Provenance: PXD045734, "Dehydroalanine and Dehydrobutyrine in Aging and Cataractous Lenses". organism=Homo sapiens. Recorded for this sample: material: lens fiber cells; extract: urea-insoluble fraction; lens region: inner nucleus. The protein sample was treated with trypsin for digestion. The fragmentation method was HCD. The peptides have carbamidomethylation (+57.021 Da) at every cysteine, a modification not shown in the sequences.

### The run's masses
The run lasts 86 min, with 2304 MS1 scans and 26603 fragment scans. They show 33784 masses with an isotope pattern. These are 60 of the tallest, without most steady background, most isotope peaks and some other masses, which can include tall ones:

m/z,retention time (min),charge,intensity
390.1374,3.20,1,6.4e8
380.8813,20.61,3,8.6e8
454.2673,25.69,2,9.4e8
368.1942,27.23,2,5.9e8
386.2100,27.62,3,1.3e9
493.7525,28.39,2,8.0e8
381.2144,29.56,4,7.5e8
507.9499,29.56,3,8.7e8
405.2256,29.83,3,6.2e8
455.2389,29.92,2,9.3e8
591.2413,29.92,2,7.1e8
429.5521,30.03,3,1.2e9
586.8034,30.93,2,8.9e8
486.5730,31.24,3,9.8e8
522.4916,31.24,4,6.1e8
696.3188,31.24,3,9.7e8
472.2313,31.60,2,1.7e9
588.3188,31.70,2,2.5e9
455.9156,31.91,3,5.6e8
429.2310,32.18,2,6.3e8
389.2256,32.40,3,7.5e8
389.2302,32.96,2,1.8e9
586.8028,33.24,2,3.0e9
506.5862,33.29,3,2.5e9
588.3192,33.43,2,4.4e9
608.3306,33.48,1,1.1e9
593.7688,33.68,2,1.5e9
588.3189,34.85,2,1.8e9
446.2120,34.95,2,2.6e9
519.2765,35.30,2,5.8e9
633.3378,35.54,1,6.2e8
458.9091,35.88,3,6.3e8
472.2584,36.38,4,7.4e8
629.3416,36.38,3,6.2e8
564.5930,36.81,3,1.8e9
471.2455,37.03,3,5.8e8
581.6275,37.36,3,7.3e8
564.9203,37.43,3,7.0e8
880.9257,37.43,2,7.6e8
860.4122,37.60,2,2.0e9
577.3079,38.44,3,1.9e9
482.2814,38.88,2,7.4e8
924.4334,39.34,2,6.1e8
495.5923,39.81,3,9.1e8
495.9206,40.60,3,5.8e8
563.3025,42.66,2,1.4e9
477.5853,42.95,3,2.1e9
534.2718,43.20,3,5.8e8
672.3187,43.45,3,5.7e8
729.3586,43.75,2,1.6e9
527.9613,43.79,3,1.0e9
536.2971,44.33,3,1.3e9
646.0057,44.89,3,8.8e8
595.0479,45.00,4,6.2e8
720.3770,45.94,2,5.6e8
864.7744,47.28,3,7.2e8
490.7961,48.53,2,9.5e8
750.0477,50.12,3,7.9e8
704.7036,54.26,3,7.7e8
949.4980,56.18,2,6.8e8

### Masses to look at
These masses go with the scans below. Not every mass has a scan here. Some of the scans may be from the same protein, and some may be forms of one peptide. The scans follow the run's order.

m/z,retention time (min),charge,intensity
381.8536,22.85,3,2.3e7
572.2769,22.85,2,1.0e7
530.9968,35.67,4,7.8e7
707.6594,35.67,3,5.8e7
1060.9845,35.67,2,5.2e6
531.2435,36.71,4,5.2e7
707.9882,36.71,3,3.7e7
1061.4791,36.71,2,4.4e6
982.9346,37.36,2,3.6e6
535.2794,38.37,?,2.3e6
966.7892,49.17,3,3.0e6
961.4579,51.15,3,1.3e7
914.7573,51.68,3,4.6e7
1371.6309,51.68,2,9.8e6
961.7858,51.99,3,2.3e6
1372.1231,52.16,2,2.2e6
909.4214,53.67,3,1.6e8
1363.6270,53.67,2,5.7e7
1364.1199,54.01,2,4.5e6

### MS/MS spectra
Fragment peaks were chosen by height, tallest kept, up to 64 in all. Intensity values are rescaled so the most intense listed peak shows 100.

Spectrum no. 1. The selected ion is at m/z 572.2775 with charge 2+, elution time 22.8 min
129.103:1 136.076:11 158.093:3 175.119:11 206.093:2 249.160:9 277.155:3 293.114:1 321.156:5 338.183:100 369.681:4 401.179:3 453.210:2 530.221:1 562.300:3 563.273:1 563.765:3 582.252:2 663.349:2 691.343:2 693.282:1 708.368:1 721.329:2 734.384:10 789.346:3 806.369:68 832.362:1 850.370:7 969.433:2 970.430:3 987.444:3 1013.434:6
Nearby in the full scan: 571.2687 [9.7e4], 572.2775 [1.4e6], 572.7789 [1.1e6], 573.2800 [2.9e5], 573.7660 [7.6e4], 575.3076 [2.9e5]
Best candidate: LYEREDYR
Est. probability: 0.99
Alternative assignments: none in contention
Annotated peaks: y1 at 175.119 | y2 at 338.183 | y3 at 453.210 | y4 at 582.252 | y5++ at 369.681 | b2 at 277.155 | b4 at 562.300 | b5 at 691.343 | b6 at 806.369 | b7 at 969.433 | y1-NH3 at 158.093 | y2-NH3 at 321.156 | y5-NH3 at 721.329 | y6-NH3 at 850.370 | y7-NH3 at 1013.434 | b6-NH3 at 789.346 | a2 at 249.160 | a5 at 663.349 | prec-H2O++ at 563.273 | prec-NH3++ at 563.765 | YE internal at 293.114 | RED internal at 401.179 | ERED internal at 530.221 | imm Y at 136.076

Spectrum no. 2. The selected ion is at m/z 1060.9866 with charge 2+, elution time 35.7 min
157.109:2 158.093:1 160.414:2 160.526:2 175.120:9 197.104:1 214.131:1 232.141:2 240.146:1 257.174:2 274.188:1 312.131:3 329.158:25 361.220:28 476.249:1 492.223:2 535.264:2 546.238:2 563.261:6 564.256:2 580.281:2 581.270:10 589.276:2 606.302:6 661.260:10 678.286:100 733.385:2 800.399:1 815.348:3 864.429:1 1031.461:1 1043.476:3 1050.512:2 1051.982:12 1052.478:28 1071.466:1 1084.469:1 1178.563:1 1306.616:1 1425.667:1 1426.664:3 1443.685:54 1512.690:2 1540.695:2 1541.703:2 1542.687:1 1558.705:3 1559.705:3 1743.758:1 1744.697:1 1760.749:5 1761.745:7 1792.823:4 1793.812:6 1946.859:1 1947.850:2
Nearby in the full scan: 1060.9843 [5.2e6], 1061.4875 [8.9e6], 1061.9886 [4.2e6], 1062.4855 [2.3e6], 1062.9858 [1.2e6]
Best candidate: RGDYADHQQWMGLSDSVR
Est. probability: 0.99
Alternative assignments: none in contention
Annotated peaks: y1 at 175.120 | y2 at 274.188 | y3 at 361.220 | y4 at 476.249 | y7 at 733.385 | y8 at 864.429 | y9 at 1050.512 | y10 at 1178.563 | y11 at 1306.616 | y12 at 1443.685 | y15 at 1792.823 | b2 at 214.131 | b3 at 329.158 | b4 at 492.223 | b5 at 563.261 | b6 at 678.286 | b7 at 815.348 | b9 at 1071.466 | b13 at 1558.705 | b15 at 1760.749 | b17 at 1946.859 | y1-H2O at 157.109 | y1-NH3 at 158.093 | y10-NH3++ at 581.270 | y12-H2O at 1425.667 | y12-NH3 at 1426.664 | y13-NH3 at 1541.703 | y17-NH3 at 1947.850 | b2-NH3 at 197.104 | b3-NH3 at 312.131 | b5-NH3 at 546.238 | b6-NH3 at 661.260 | b13-H2O at 1540.695 | a5 at 535.264 | a9 at 1043.476 | prec-H2O++ at 1051.982 | prec-NH3++ at 1052.478 | b13 M+1 at 1559.705 | b15 M+1 at 1761.745 | y15 M+1 at 1793.812

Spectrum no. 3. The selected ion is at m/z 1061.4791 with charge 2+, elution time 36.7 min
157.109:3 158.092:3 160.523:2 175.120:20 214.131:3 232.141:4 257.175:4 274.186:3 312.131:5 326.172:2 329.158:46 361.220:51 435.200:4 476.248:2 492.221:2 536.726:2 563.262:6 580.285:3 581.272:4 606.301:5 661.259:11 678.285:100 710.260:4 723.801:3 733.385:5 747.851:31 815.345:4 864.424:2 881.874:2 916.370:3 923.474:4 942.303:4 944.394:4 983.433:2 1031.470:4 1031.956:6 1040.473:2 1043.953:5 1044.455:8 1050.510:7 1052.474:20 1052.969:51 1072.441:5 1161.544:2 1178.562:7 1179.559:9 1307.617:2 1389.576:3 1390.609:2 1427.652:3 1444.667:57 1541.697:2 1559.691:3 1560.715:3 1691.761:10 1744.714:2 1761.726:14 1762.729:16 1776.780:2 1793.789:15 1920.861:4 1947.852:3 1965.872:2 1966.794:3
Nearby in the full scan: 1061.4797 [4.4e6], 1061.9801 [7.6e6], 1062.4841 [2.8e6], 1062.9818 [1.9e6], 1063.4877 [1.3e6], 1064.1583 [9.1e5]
Against scan 2, the neutral mass is about 0.99 Da heavier. Shared peaks include scan 2's y1, y2, y3, y4, y7, y8, y9 and y10. Moved by the same mass: scan 2's b9 to 1072.441, b13 to 1559.691, b15 to 1761.726, b17 to 1947.852, y11 to 1307.617.
Best candidate: RGDYADHQ(deam)QWMGLSDSVR
Est. probability: 0.98
Alternative assignments: none in contention
Annotated peaks: y1 at 175.120 | y2 at 274.186 | y3 at 361.220 | y4 at 476.248 | y7 at 733.385 | y8 at 864.424 | y9 at 1050.510 | y10 at 1178.562 | y11 at 1307.617 | y12 at 1444.667 | y15 at 1793.789 | y17 at 1965.872 | y17++ at 983.433 | b2 at 214.131 | b3 at 329.158 | b4 at 492.221 | b5 at 563.262 | b6 at 678.285 | b7 at 815.345 | b8 at 944.394 | b9 at 1072.441 | b9++ at 536.726 | b11 at 1389.576 | b12++ at 723.801 | b13 at 1559.691 | b15 at 1761.726 | b17 at 1947.852 | y1-H2O at 157.109 | y1-NH3 at 158.092 | y10-NH3 at 1161.544 | y10-NH3++ at 581.272 | y12-NH3 at 1427.652 | y13-H2O at 1541.697 | y15-NH3 at 1776.780 | b3-NH3 at 312.131 | b6-NH3 at 661.259 | b15-NH3 at 1744.714 | b16-NH3++ at 916.370 | a9 at 1044.455 | prec-H2O++ at 1052.474 | prec-NH3++ at 1052.969 | y10 M+1 at 1179.559 | b15 M+1 at 1762.729

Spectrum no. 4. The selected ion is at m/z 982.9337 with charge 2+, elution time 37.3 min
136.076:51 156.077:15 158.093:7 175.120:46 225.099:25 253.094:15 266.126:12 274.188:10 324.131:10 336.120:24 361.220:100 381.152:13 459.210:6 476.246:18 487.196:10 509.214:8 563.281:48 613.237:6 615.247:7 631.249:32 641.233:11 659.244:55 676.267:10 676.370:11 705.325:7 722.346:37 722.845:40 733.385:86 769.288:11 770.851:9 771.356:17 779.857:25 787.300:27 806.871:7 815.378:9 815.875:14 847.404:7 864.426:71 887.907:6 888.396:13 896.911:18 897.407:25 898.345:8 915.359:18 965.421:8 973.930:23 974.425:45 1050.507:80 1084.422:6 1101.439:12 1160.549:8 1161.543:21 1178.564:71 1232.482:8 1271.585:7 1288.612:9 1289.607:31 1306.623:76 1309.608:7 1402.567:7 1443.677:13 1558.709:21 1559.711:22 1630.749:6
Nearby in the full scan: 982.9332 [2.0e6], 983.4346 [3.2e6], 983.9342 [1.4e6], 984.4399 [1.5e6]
Compared with scan 2, this peptide measures about 156.11 Da lighter. Shared peaks include scan 2's y3, y4, y7, y8, y9, y10, y11 and y12. Shifted by that mass: scan 2's b4 to 336.120 (b3 here), b7 to 659.244 (b6 here), b9 to 915.359 (b8 here).
Best candidate: GDYADHQQWMGLSDSVR
Est. probability: 0.99
Alternative assignments: none in contention
Annotated peaks: y1 at 175.120 | y2 at 274.188 | y3 at 361.220 | y4 at 476.246 | y5 at 563.281 | y6 at 676.370 | y7 at 733.385 | y8 at 864.426 | y9 at 1050.507 | y10 at 1178.564 | y11 at 1306.623 | y12 at 1443.677 | y12++ at 722.346 | y13 at 1558.709 | y13++ at 779.857 | y14++ at 815.378 | y15++ at 896.911 | b3 at 336.120 | b6 at 659.244 | b7 at 787.300 | b8 at 915.359 | b9 at 1101.439 | b10 at 1232.482 | y1-NH3 at 158.093 | y8-NH3 at 847.404 | y10-H2O at 1160.549 | y10-NH3 at 1161.543 | y11-H2O at 1288.612 | y11-NH3 at 1289.607 | y13-H2O++ at 770.851 | y14-NH3++ at 806.871 | y15-H2O++ at 887.907 | y15-NH3++ at 888.396 | b6-H2O at 641.233 | b7-H2O at 769.288 | b9-NH3 at 1084.422 | a6 at 631.249 | prec-H2O++ at 973.930 | prec-NH3++ at 974.425 | DH-CO internal at 225.099 | DH internal at 253.094 | HQ internal at 266.126 | ADH internal at 324.131 | DHQ internal at 381.152 | YADH internal at 487.196 | DHQQ internal at 509.214 | imm Y at 136.076 | y12++ M+1 at 722.845 | y14++ M+1 at 815.875 | y15++ M+1 at 897.407 | y13 M+1 at 1559.711

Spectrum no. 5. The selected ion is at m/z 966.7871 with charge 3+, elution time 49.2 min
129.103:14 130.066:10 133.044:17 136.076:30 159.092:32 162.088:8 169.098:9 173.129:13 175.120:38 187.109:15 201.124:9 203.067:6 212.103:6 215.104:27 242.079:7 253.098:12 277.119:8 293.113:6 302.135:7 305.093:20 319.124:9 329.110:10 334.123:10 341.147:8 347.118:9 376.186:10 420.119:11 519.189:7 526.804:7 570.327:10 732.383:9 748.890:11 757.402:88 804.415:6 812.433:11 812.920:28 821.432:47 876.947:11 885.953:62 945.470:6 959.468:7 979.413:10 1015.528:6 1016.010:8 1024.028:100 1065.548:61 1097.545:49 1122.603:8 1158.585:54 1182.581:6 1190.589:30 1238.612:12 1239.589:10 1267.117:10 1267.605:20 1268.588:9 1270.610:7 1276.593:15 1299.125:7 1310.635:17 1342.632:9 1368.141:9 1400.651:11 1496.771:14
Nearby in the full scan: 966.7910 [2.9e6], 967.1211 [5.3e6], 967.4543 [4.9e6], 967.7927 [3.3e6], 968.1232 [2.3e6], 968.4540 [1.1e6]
Best candidate: VDSGCWM(ox)LYEQPNYSGLQYFLRR
Est. probability: 0.99
Alternative assignments: none in contention
Annotated peaks: y1 at 175.120 | y8++ at 526.804 | y9++ at 570.327 | y12++ at 757.402 | y13++ at 821.432 | y14++ at 885.953 | y16++ at 1024.028 | y17++ at 1097.545 | y18++ at 1190.589 | y19++ at 1270.610 | y20++ at 1299.125 | y21++ at 1342.632 | b2 at 215.104 | b3 at 302.135 | b5 at 519.189 | y9-NH3 at 1122.603 | y12-NH3 at 1496.771 | y12-NH3++ at 748.890 | y13-H2O++ at 812.433 | y13-NH3++ at 812.920 | y14-H2O++ at 876.947 | y17-CH4SO++ at 1065.548 | y18-CH4SO++ at 1158.585 | y20-CH4SO++ at 1267.117 | y21-CH4SO++ at 1310.635 | b4-H2O at 341.147 | a2 at 187.109 | DS internal at 203.067 | PN internal at 212.103 | YE internal at 293.113 | SGC internal at 305.093 | CW-CO internal at 319.124 | WM(ox) internal at 334.123 | CW internal at 347.118 | DSGC internal at 420.119 | imm C(cam) at 133.044 | imm Y at 136.076 | imm W at 159.092

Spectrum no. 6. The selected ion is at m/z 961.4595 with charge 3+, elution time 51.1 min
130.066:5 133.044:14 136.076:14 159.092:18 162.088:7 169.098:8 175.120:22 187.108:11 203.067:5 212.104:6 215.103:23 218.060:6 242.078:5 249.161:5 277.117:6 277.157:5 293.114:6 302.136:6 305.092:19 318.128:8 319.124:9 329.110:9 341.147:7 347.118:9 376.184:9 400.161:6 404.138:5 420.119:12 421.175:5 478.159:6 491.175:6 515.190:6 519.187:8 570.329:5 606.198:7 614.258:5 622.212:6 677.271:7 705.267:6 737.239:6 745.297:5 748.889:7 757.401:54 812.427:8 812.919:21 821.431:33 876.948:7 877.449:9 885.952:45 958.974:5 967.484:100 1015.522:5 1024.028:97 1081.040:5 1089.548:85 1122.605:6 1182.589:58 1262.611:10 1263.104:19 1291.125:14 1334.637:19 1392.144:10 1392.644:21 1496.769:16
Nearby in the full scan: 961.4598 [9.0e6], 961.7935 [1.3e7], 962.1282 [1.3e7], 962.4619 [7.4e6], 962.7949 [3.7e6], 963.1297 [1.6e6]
Against scan 5, this peptide measures about 15.98 Da lighter. Shared peaks include scan 5's b2, b3, b5, y1, y12++, y13++, y14++ and y16++. Moved by the same mass, divided by the ion's charge: scan 5's y17++ to 1089.548, y18++ to 1182.589, y19++ to 1262.611, y20++ to 1291.125, y21++ to 1334.637.
Best candidate: VDSGCWMLYEQPNYSGLQYFLRR
Est. probability: 0.99
Alternative assignments: none in contention
Annotated peaks: y1 at 175.120 | y12++ at 757.401 | y13++ at 821.431 | y14++ at 885.952 | y15++ at 967.484 | y16++ at 1024.028 | y17++ at 1089.548 | y18++ at 1182.589 | y19++ at 1262.611 | y20++ at 1291.125 | y21++ at 1334.637 | y22++ at 1392.144 | b2 at 215.103 | b3 at 302.136 | b5 at 519.187 | b6 at 705.267 | y9-NH3 at 1122.605 | y12-NH3 at 1496.769 | y12-NH3++ at 748.889 | y13-H2O++ at 812.427 | y13-NH3++ at 812.919 | y14-H2O++ at 876.948 | y15-NH3++ at 958.974 | y16-NH3++ at 1015.522 | y17-NH3++ at 1081.040 | b4-H2O at 341.147 | a2 at 187.108 | a6 at 677.271 | DS internal at 203.067 | PN internal at 212.104 | GC internal at 218.060 | LY-CO internal at 249.161 | LY internal at 277.157 | YE internal at 293.114 | SGC internal at 305.092 | WM internal at 318.128 | CW-CO internal at 319.124 | CW internal at 347.118 | GCW internal at 404.138 | DSGC internal at 420.119 | YEQ internal at 421.175 | CWM internal at 478.159 | SGCW internal at 491.175 | imm C(cam) at 133.044 | imm Y at 136.076 | imm W at 159.092 | y14-H2O++ M+1 at 877.449 | y19++ M+1 at 1263.104 | y22++ M+1 at 1392.644

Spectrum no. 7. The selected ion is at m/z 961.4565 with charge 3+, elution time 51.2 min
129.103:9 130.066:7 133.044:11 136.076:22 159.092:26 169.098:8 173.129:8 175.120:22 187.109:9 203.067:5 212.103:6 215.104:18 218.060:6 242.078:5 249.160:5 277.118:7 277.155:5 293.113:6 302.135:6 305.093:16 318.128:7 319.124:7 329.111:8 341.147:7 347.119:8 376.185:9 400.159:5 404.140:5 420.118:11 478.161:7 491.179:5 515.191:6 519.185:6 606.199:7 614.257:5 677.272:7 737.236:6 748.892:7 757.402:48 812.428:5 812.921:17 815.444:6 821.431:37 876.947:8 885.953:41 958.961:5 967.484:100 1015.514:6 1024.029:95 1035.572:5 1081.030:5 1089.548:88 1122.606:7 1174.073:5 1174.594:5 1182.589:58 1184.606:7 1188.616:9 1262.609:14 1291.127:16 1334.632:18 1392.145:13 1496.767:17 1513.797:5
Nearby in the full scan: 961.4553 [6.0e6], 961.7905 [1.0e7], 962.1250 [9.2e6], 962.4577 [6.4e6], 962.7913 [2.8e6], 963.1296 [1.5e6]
The same precursor as scan 6 and at about the same time. The peaks in common include scan 6's y14++, y15++, y16++, y17++, y18++, y19++, y21++ and y22++.
Best candidate: VDSGCWMLYEQPNYSGLQYFLRR
Est. probability: 0.99
Alternative assignments: none in contention
Annotated peaks: y1 at 175.120 | y12 at 1513.797 | y12++ at 757.402 | y13++ at 821.431 | y14++ at 885.953 | y15++ at 967.484 | y16++ at 1024.029 | y17++ at 1089.548 | y18++ at 1182.589 | y19++ at 1262.609 | y21++ at 1334.632 | y22++ at 1392.145 | b2 at 215.104 | b3 at 302.135 | b5 at 519.185 | y8-NH3 at 1035.572 | y9-NH3 at 1122.606 | y12-NH3 at 1496.767 | y12-NH3++ at 748.892 | y13-H2O++ at 812.428 | y13-NH3++ at 812.921 | y14-H2O++ at 876.947 | y16-NH3++ at 1015.514 | y17-NH3++ at 1081.030 | y18-NH3++ at 1174.073 | b4-H2O at 341.147 | a2 at 187.109 | DS internal at 203.067 | PN internal at 212.103 | GC internal at 218.060 | LY-CO internal at 249.160 | LY internal at 277.155 | YE internal at 293.113 | SGC internal at 305.093 | WM internal at 318.128 | CW-CO internal at 319.124 | CW internal at 347.119 | GCW internal at 404.140 | DSGC internal at 420.118 | CWM internal at 478.161 | imm C(cam) at 133.044 | imm Y at 136.076 | imm W at 159.092

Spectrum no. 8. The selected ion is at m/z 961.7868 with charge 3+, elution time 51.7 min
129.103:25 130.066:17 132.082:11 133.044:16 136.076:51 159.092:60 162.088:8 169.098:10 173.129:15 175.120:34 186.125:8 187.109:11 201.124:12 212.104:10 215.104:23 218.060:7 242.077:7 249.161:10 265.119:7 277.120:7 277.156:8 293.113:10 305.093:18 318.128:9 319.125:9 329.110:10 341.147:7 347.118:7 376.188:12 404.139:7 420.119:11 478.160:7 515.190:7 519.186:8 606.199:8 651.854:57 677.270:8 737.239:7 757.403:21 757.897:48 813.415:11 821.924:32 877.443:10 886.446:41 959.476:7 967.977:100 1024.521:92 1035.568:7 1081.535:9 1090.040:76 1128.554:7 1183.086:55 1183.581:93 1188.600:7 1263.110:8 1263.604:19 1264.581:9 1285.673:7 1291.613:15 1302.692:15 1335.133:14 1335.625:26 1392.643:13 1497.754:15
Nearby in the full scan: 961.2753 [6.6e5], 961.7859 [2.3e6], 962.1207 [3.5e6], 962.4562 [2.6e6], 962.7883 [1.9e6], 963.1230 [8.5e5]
Compared with scan 6, the neutral mass is about 0.98 Da heavier. The peaks in common include that scan's b2, b5 and y1. Moved by the same mass, divided by the ion's charge: that scan's y12++ to 757.897, y13++ to 821.924, y14++ to 886.446, y15++ to 967.977, y16++ to 1024.521.
Best candidate: VDSGCWMLYEQPN(deam)YSGLQYFLRR
Est. probability: 0.98
Alternative assignments: none in contention
Annotated peaks: y1 at 175.120 | y10 at 1302.692 | y10++ at 651.854 | y12++ at 757.897 | y13++ at 821.924 | y14++ at 886.446 | y15++ at 967.977 | y16++ at 1024.521 | y17++ at 1090.040 | y18++ at 1183.086 | y19++ at 1263.110 | y20++ at 1291.613 | y21++ at 1335.133 | y22++ at 1392.643 | b2 at 215.104 | b5 at 519.186 | y8-NH3 at 1035.568 | y10-NH3 at 1285.673 | y12-NH3 at 1497.754 | y13-NH3++ at 813.415 | y14-H2O++ at 877.443 | y15-NH3++ at 959.476 | y17-NH3++ at 1081.535 | b4-H2O at 341.147 | a2 at 187.109 | GC internal at 218.060 | LY-CO internal at 249.161 | YE-CO internal at 265.119 | LY internal at 277.156 | YE internal at 293.113 | SGC internal at 305.093 | WM internal at 318.128 | CW-CO internal at 319.125 | CW internal at 347.118 | GCW internal at 404.139 | DSGC internal at 420.119 | CWM internal at 478.160 | imm C(cam) at 133.044 | imm Y at 136.076 | imm W at 159.092 | y18++ M+1 at 1183.581 | y19++ M+1 at 1263.604 | y21++ M+1 at 1335.625

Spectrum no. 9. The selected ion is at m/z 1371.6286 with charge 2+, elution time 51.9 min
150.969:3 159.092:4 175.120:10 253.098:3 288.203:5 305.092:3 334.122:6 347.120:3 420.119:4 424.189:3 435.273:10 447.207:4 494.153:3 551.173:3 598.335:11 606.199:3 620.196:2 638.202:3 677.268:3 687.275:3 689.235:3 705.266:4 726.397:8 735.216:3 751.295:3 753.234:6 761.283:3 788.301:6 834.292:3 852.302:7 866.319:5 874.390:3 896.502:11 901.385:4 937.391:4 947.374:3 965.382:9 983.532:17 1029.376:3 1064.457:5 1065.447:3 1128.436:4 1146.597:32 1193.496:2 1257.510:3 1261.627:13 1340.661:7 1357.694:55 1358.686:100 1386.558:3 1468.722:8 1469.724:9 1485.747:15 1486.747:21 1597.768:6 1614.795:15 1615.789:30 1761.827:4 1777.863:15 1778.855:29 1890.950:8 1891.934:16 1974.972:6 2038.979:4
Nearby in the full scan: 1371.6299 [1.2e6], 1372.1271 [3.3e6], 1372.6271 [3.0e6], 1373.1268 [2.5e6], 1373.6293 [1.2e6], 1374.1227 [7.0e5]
Best candidate: VDSGCWM(ox)LYEQPNYSGLQYFLR
Est. probability: 0.99
Alternative assignments: none in contention
Annotated peaks: y1 at 175.120 | y2 at 288.203 | y3 at 435.273 | y4 at 598.335 | y5 at 726.397 | y7 at 896.502 | y8 at 983.532 | y9 at 1146.597 | y11 at 1357.694 | y12 at 1485.747 | y13 at 1614.795 | y14 at 1777.863 | y15 at 1890.950 | b6 at 705.266 | b7 at 852.302 | b8 at 965.382 | b10 at 1257.510 | y11-NH3 at 1340.661 | y12-NH3 at 1468.722 | y13-NH3 at 1597.768 | b7-CH4SO at 788.301 | b7-H2O at 834.292 | b8-CH4SO at 901.385 | b8-H2O at 947.374 | b9-CH4SO at 1064.457 | b10-CH4SO at 1193.496 | a6 at 677.268 | a8 at 937.391 | SGC internal at 305.092 | WM(ox) internal at 334.122 | CW internal at 347.120 | DSGC internal at 420.119 | M(ox)LY internal at 424.189 | WM(ox)L internal at 447.207 | CWM(ox) internal at 494.153 | GCWM(ox) internal at 551.173 | imm W at 159.092 | y12-NH3 M+1 at 1469.724 | y12 M+1 at 1486.747 | y14 M+1 at 1778.855

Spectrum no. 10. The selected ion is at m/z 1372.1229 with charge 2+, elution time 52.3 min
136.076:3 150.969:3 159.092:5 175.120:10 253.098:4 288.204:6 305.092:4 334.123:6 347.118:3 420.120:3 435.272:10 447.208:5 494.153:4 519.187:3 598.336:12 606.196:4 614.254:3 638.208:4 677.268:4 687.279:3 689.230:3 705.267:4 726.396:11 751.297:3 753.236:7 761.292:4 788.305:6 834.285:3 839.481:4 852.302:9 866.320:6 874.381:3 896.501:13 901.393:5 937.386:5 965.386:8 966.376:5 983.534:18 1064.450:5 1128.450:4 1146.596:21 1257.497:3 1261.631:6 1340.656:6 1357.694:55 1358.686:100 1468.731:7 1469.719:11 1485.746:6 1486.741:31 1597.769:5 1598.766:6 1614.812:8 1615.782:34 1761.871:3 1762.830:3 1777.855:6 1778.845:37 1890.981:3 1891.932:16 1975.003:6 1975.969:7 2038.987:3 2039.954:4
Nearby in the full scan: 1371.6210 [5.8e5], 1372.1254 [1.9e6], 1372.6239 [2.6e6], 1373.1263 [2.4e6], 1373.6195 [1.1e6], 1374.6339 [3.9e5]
Relative to scan 9, this peptide measures about 0.99 Da heavier. The peaks in common include that scan's y1, y2, y3, y4, y5, y7, y8 and y9. Shifted by that mass: that scan's y11 to 1358.686, y12 to 1486.741, y13 to 1615.782, y14 to 1778.845, y15 to 1891.932.
Best candidate: VDSGCWM(ox)LYEQPN(deam)YSGLQYFLR
Est. probability: 0.95
Alternative assignments: none in contention
Annotated peaks: y1 at 175.120 | y2 at 288.204 | y3 at 435.272 | y4 at 598.336 | y5 at 726.396 | y6 at 839.481 | y7 at 896.501 | y8 at 983.534 | y9 at 1146.596 | y10 at 1261.631 | y11 at 1358.686 | y12 at 1486.741 | y13 at 1615.782 | y14 at 1778.845 | y15 at 1891.932 | b5 at 519.187 | b6 at 705.267 | b7 at 852.302 | b8 at 965.386 | b9 at 1128.450 | b10 at 1257.497 | y11-H2O at 1340.656 | y12-H2O at 1468.731 | y12-NH3 at 1469.719 | y13-H2O at 1597.769 | y13-NH3 at 1598.766 | b7-CH4SO at 788.305 | b7-H2O at 834.285 | b8-CH4SO at 901.393 | b9-CH4SO at 1064.450 | SGC internal at 305.092 | WM(ox) internal at 334.123 | CW internal at 347.118 | DSGC internal at 420.120 | WM(ox)L internal at 447.208 | CWM(ox) internal at 494.153 | imm Y at 136.076 | imm W at 159.092

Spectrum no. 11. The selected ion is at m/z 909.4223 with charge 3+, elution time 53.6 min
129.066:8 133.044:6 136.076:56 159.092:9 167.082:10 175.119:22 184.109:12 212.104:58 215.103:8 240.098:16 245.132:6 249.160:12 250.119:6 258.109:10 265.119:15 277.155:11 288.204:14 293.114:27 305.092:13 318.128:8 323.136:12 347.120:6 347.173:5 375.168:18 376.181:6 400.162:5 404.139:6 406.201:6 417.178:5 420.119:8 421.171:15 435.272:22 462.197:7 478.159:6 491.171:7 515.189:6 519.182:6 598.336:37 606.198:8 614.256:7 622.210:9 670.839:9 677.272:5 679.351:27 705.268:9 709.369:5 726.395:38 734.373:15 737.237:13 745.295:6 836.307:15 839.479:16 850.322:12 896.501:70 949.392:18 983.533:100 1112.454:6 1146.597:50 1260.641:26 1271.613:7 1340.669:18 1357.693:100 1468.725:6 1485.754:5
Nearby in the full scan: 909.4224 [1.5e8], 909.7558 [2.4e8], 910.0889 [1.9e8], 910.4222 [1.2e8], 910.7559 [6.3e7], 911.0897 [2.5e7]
Relative to scan 9, this peptide measures about 16.00 Da lighter. The peaks in common include that scan's y3, y4, y5, y7, y8, y9, y11 and y12. Shifted by that mass: scan 9's b7 to 836.307, b8 to 949.392.
Best candidate: VDSGCWMLYEQPNYSGLQYFLR
Est. probability: 0.99
Alternative assignments: none in contention
Annotated peaks: y1 at 175.119 | y2 at 288.204 | y3 at 435.272 | y4 at 598.336 | y5 at 726.395 | y6 at 839.479 | y7 at 896.501 | y8 at 983.533 | y9 at 1146.597 | y10 at 1260.641 | y11 at 1357.693 | y11++ at 679.351 | y12 at 1485.754 | b2 at 215.103 | b6 at 705.268 | b7 at 836.307 | b8 at 949.392 | b9 at 1112.454 | y5-NH3 at 709.369 | y11-NH3 at 1340.669 | y11-NH3++ at 670.839 | y12-NH3 at 1468.725 | y12-H2O++ at 734.373 | a6 at 677.272 | PN-CO internal at 184.109 | PN internal at 212.104 | EQ-H2O internal at 240.098 | ML internal at 245.132 | LY-CO internal at 249.160 | EQ internal at 258.109 | YE-CO internal at 265.119 | LY internal at 277.155 | YE internal at 293.114 | SGC internal at 305.092 | WM internal at 318.128 | CW internal at 347.120 | PNY internal at 375.168 | GCW internal at 404.139 | LYE internal at 406.201 | DSGC internal at 420.119 | YEQ internal at 421.171 | PNYS internal at 462.197 | CWM internal at 478.159 | SGCW internal at 491.171 | imm C(cam) at 133.044 | imm Y at 136.076 | imm W at 159.092

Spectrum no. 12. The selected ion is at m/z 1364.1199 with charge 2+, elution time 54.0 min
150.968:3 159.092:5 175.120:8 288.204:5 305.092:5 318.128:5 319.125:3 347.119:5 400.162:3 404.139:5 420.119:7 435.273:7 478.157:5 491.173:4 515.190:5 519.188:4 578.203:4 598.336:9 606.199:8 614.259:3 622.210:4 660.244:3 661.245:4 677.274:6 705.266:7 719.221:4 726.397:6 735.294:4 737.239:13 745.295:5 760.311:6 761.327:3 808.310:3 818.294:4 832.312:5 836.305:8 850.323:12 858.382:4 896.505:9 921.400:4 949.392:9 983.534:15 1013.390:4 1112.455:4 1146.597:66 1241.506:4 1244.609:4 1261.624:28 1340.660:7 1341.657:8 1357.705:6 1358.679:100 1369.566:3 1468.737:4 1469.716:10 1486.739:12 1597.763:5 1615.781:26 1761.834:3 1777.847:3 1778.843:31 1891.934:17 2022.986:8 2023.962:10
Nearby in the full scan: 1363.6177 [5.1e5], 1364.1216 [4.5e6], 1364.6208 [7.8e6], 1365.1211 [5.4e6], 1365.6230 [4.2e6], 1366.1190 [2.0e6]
Relative to scan 11, this peptide measures about 0.98 Da heavier. Recurring here: that scan's y1, y2, y3, y4, y5, y7, y8 and y9. Moved by the same mass: scan 11's y10 to 1261.624, y11 to 1358.679, y12 to 1486.739.
Best candidate: VDSGCWMLYEQPN(deam)YSGLQYFLR
Est. probability: 0.99
Alternative assignments: none in contention
Annotated peaks: y1 at 175.120 | y2 at 288.204 | y3 at 435.273 | y4 at 598.336 | y5 at 726.397 | y7 at 896.505 | y8 at 983.534 | y9 at 1146.597 | y10 at 1261.624 | y11 at 1358.679 | y12 at 1486.739 | y13 at 1615.781 | y14 at 1778.843 | y15 at 1891.934 | y16 at 2022.986 | b5 at 519.188 | b6 at 705.266 | b7 at 836.305 | b8 at 949.392 | b9 at 1112.455 | b10 at 1241.506 | b11 at 1369.566 | y10-NH3 at 1244.609 | y11-H2O at 1340.660 | y11-NH3 at 1341.657 | y12-H2O at 1468.737 | y12-NH3 at 1469.716 | y13-H2O at 1597.763 | y14-NH3 at 1761.834 | b7-H2O at 818.294 | a6 at 677.274 | a7 at 808.310 | a8 at 921.400 | SGC internal at 305.092 | WM internal at 318.128 | CW-CO internal at 319.125 | CW internal at 347.119 | GCW internal at 404.139 | DSGC internal at 420.119 | CWM internal at 478.157 | SGCW internal at 491.173 | imm W at 159.092

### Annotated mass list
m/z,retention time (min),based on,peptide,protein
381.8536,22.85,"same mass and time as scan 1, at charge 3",LYEREDYR,CRYGD
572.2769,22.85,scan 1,LYEREDYR,CRYGD
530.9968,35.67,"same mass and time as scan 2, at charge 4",RGDYADHQQWMGLSDSVR,CRYGD
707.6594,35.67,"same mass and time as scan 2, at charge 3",RGDYADHQQWMGLSDSVR,CRYGD
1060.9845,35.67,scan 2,RGDYADHQQWMGLSDSVR,CRYGD
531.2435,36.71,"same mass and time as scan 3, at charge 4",RGDYADHQ(deam)QWMGLSDSVR,CRYGD
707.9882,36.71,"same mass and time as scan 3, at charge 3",RGDYADHQ(deam)QWMGLSDSVR,CRYGD
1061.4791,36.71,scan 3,RGDYADHQ(deam)QWMGLSDSVR,CRYGD
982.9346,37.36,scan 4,GDYADHQQWMGLSDSVR,CRYGD
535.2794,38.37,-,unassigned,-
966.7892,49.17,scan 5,VDSGCWM(ox)LYEQPNYSGLQYFLRR,CRYGD
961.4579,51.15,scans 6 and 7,VDSGCWMLYEQPNYSGLQYFLRR,CRYGD
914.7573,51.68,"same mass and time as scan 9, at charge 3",VDSGCWM(ox)LYEQPNYSGLQYFLR,CRYGD
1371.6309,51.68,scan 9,VDSGCWM(ox)LYEQPNYSGLQYFLR,CRYGD
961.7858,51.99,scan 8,VDSGCWMLYEQPN(deam)YSGLQYFLRR,CRYGD
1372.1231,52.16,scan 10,VDSGCWM(ox)LYEQPN(deam)YSGLQYFLR,CRYGD
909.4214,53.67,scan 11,VDSGCWMLYEQPNYSGLQYFLR,CRYGD
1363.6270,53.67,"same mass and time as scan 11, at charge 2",VDSGCWMLYEQPNYSGLQYFLR,CRYGD
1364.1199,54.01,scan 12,VDSGCWMLYEQPN(deam)YSGLQYFLR,CRYGD

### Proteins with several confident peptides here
- Scans 1, 2, 3, 4, 5, 6, 7, 8, 9, 10, 11 and 12: 5 peptides of Gamma-crystallin D (CRYGD, P07320). These scans cover residues 38-77 and 92-99 of its 174 residues.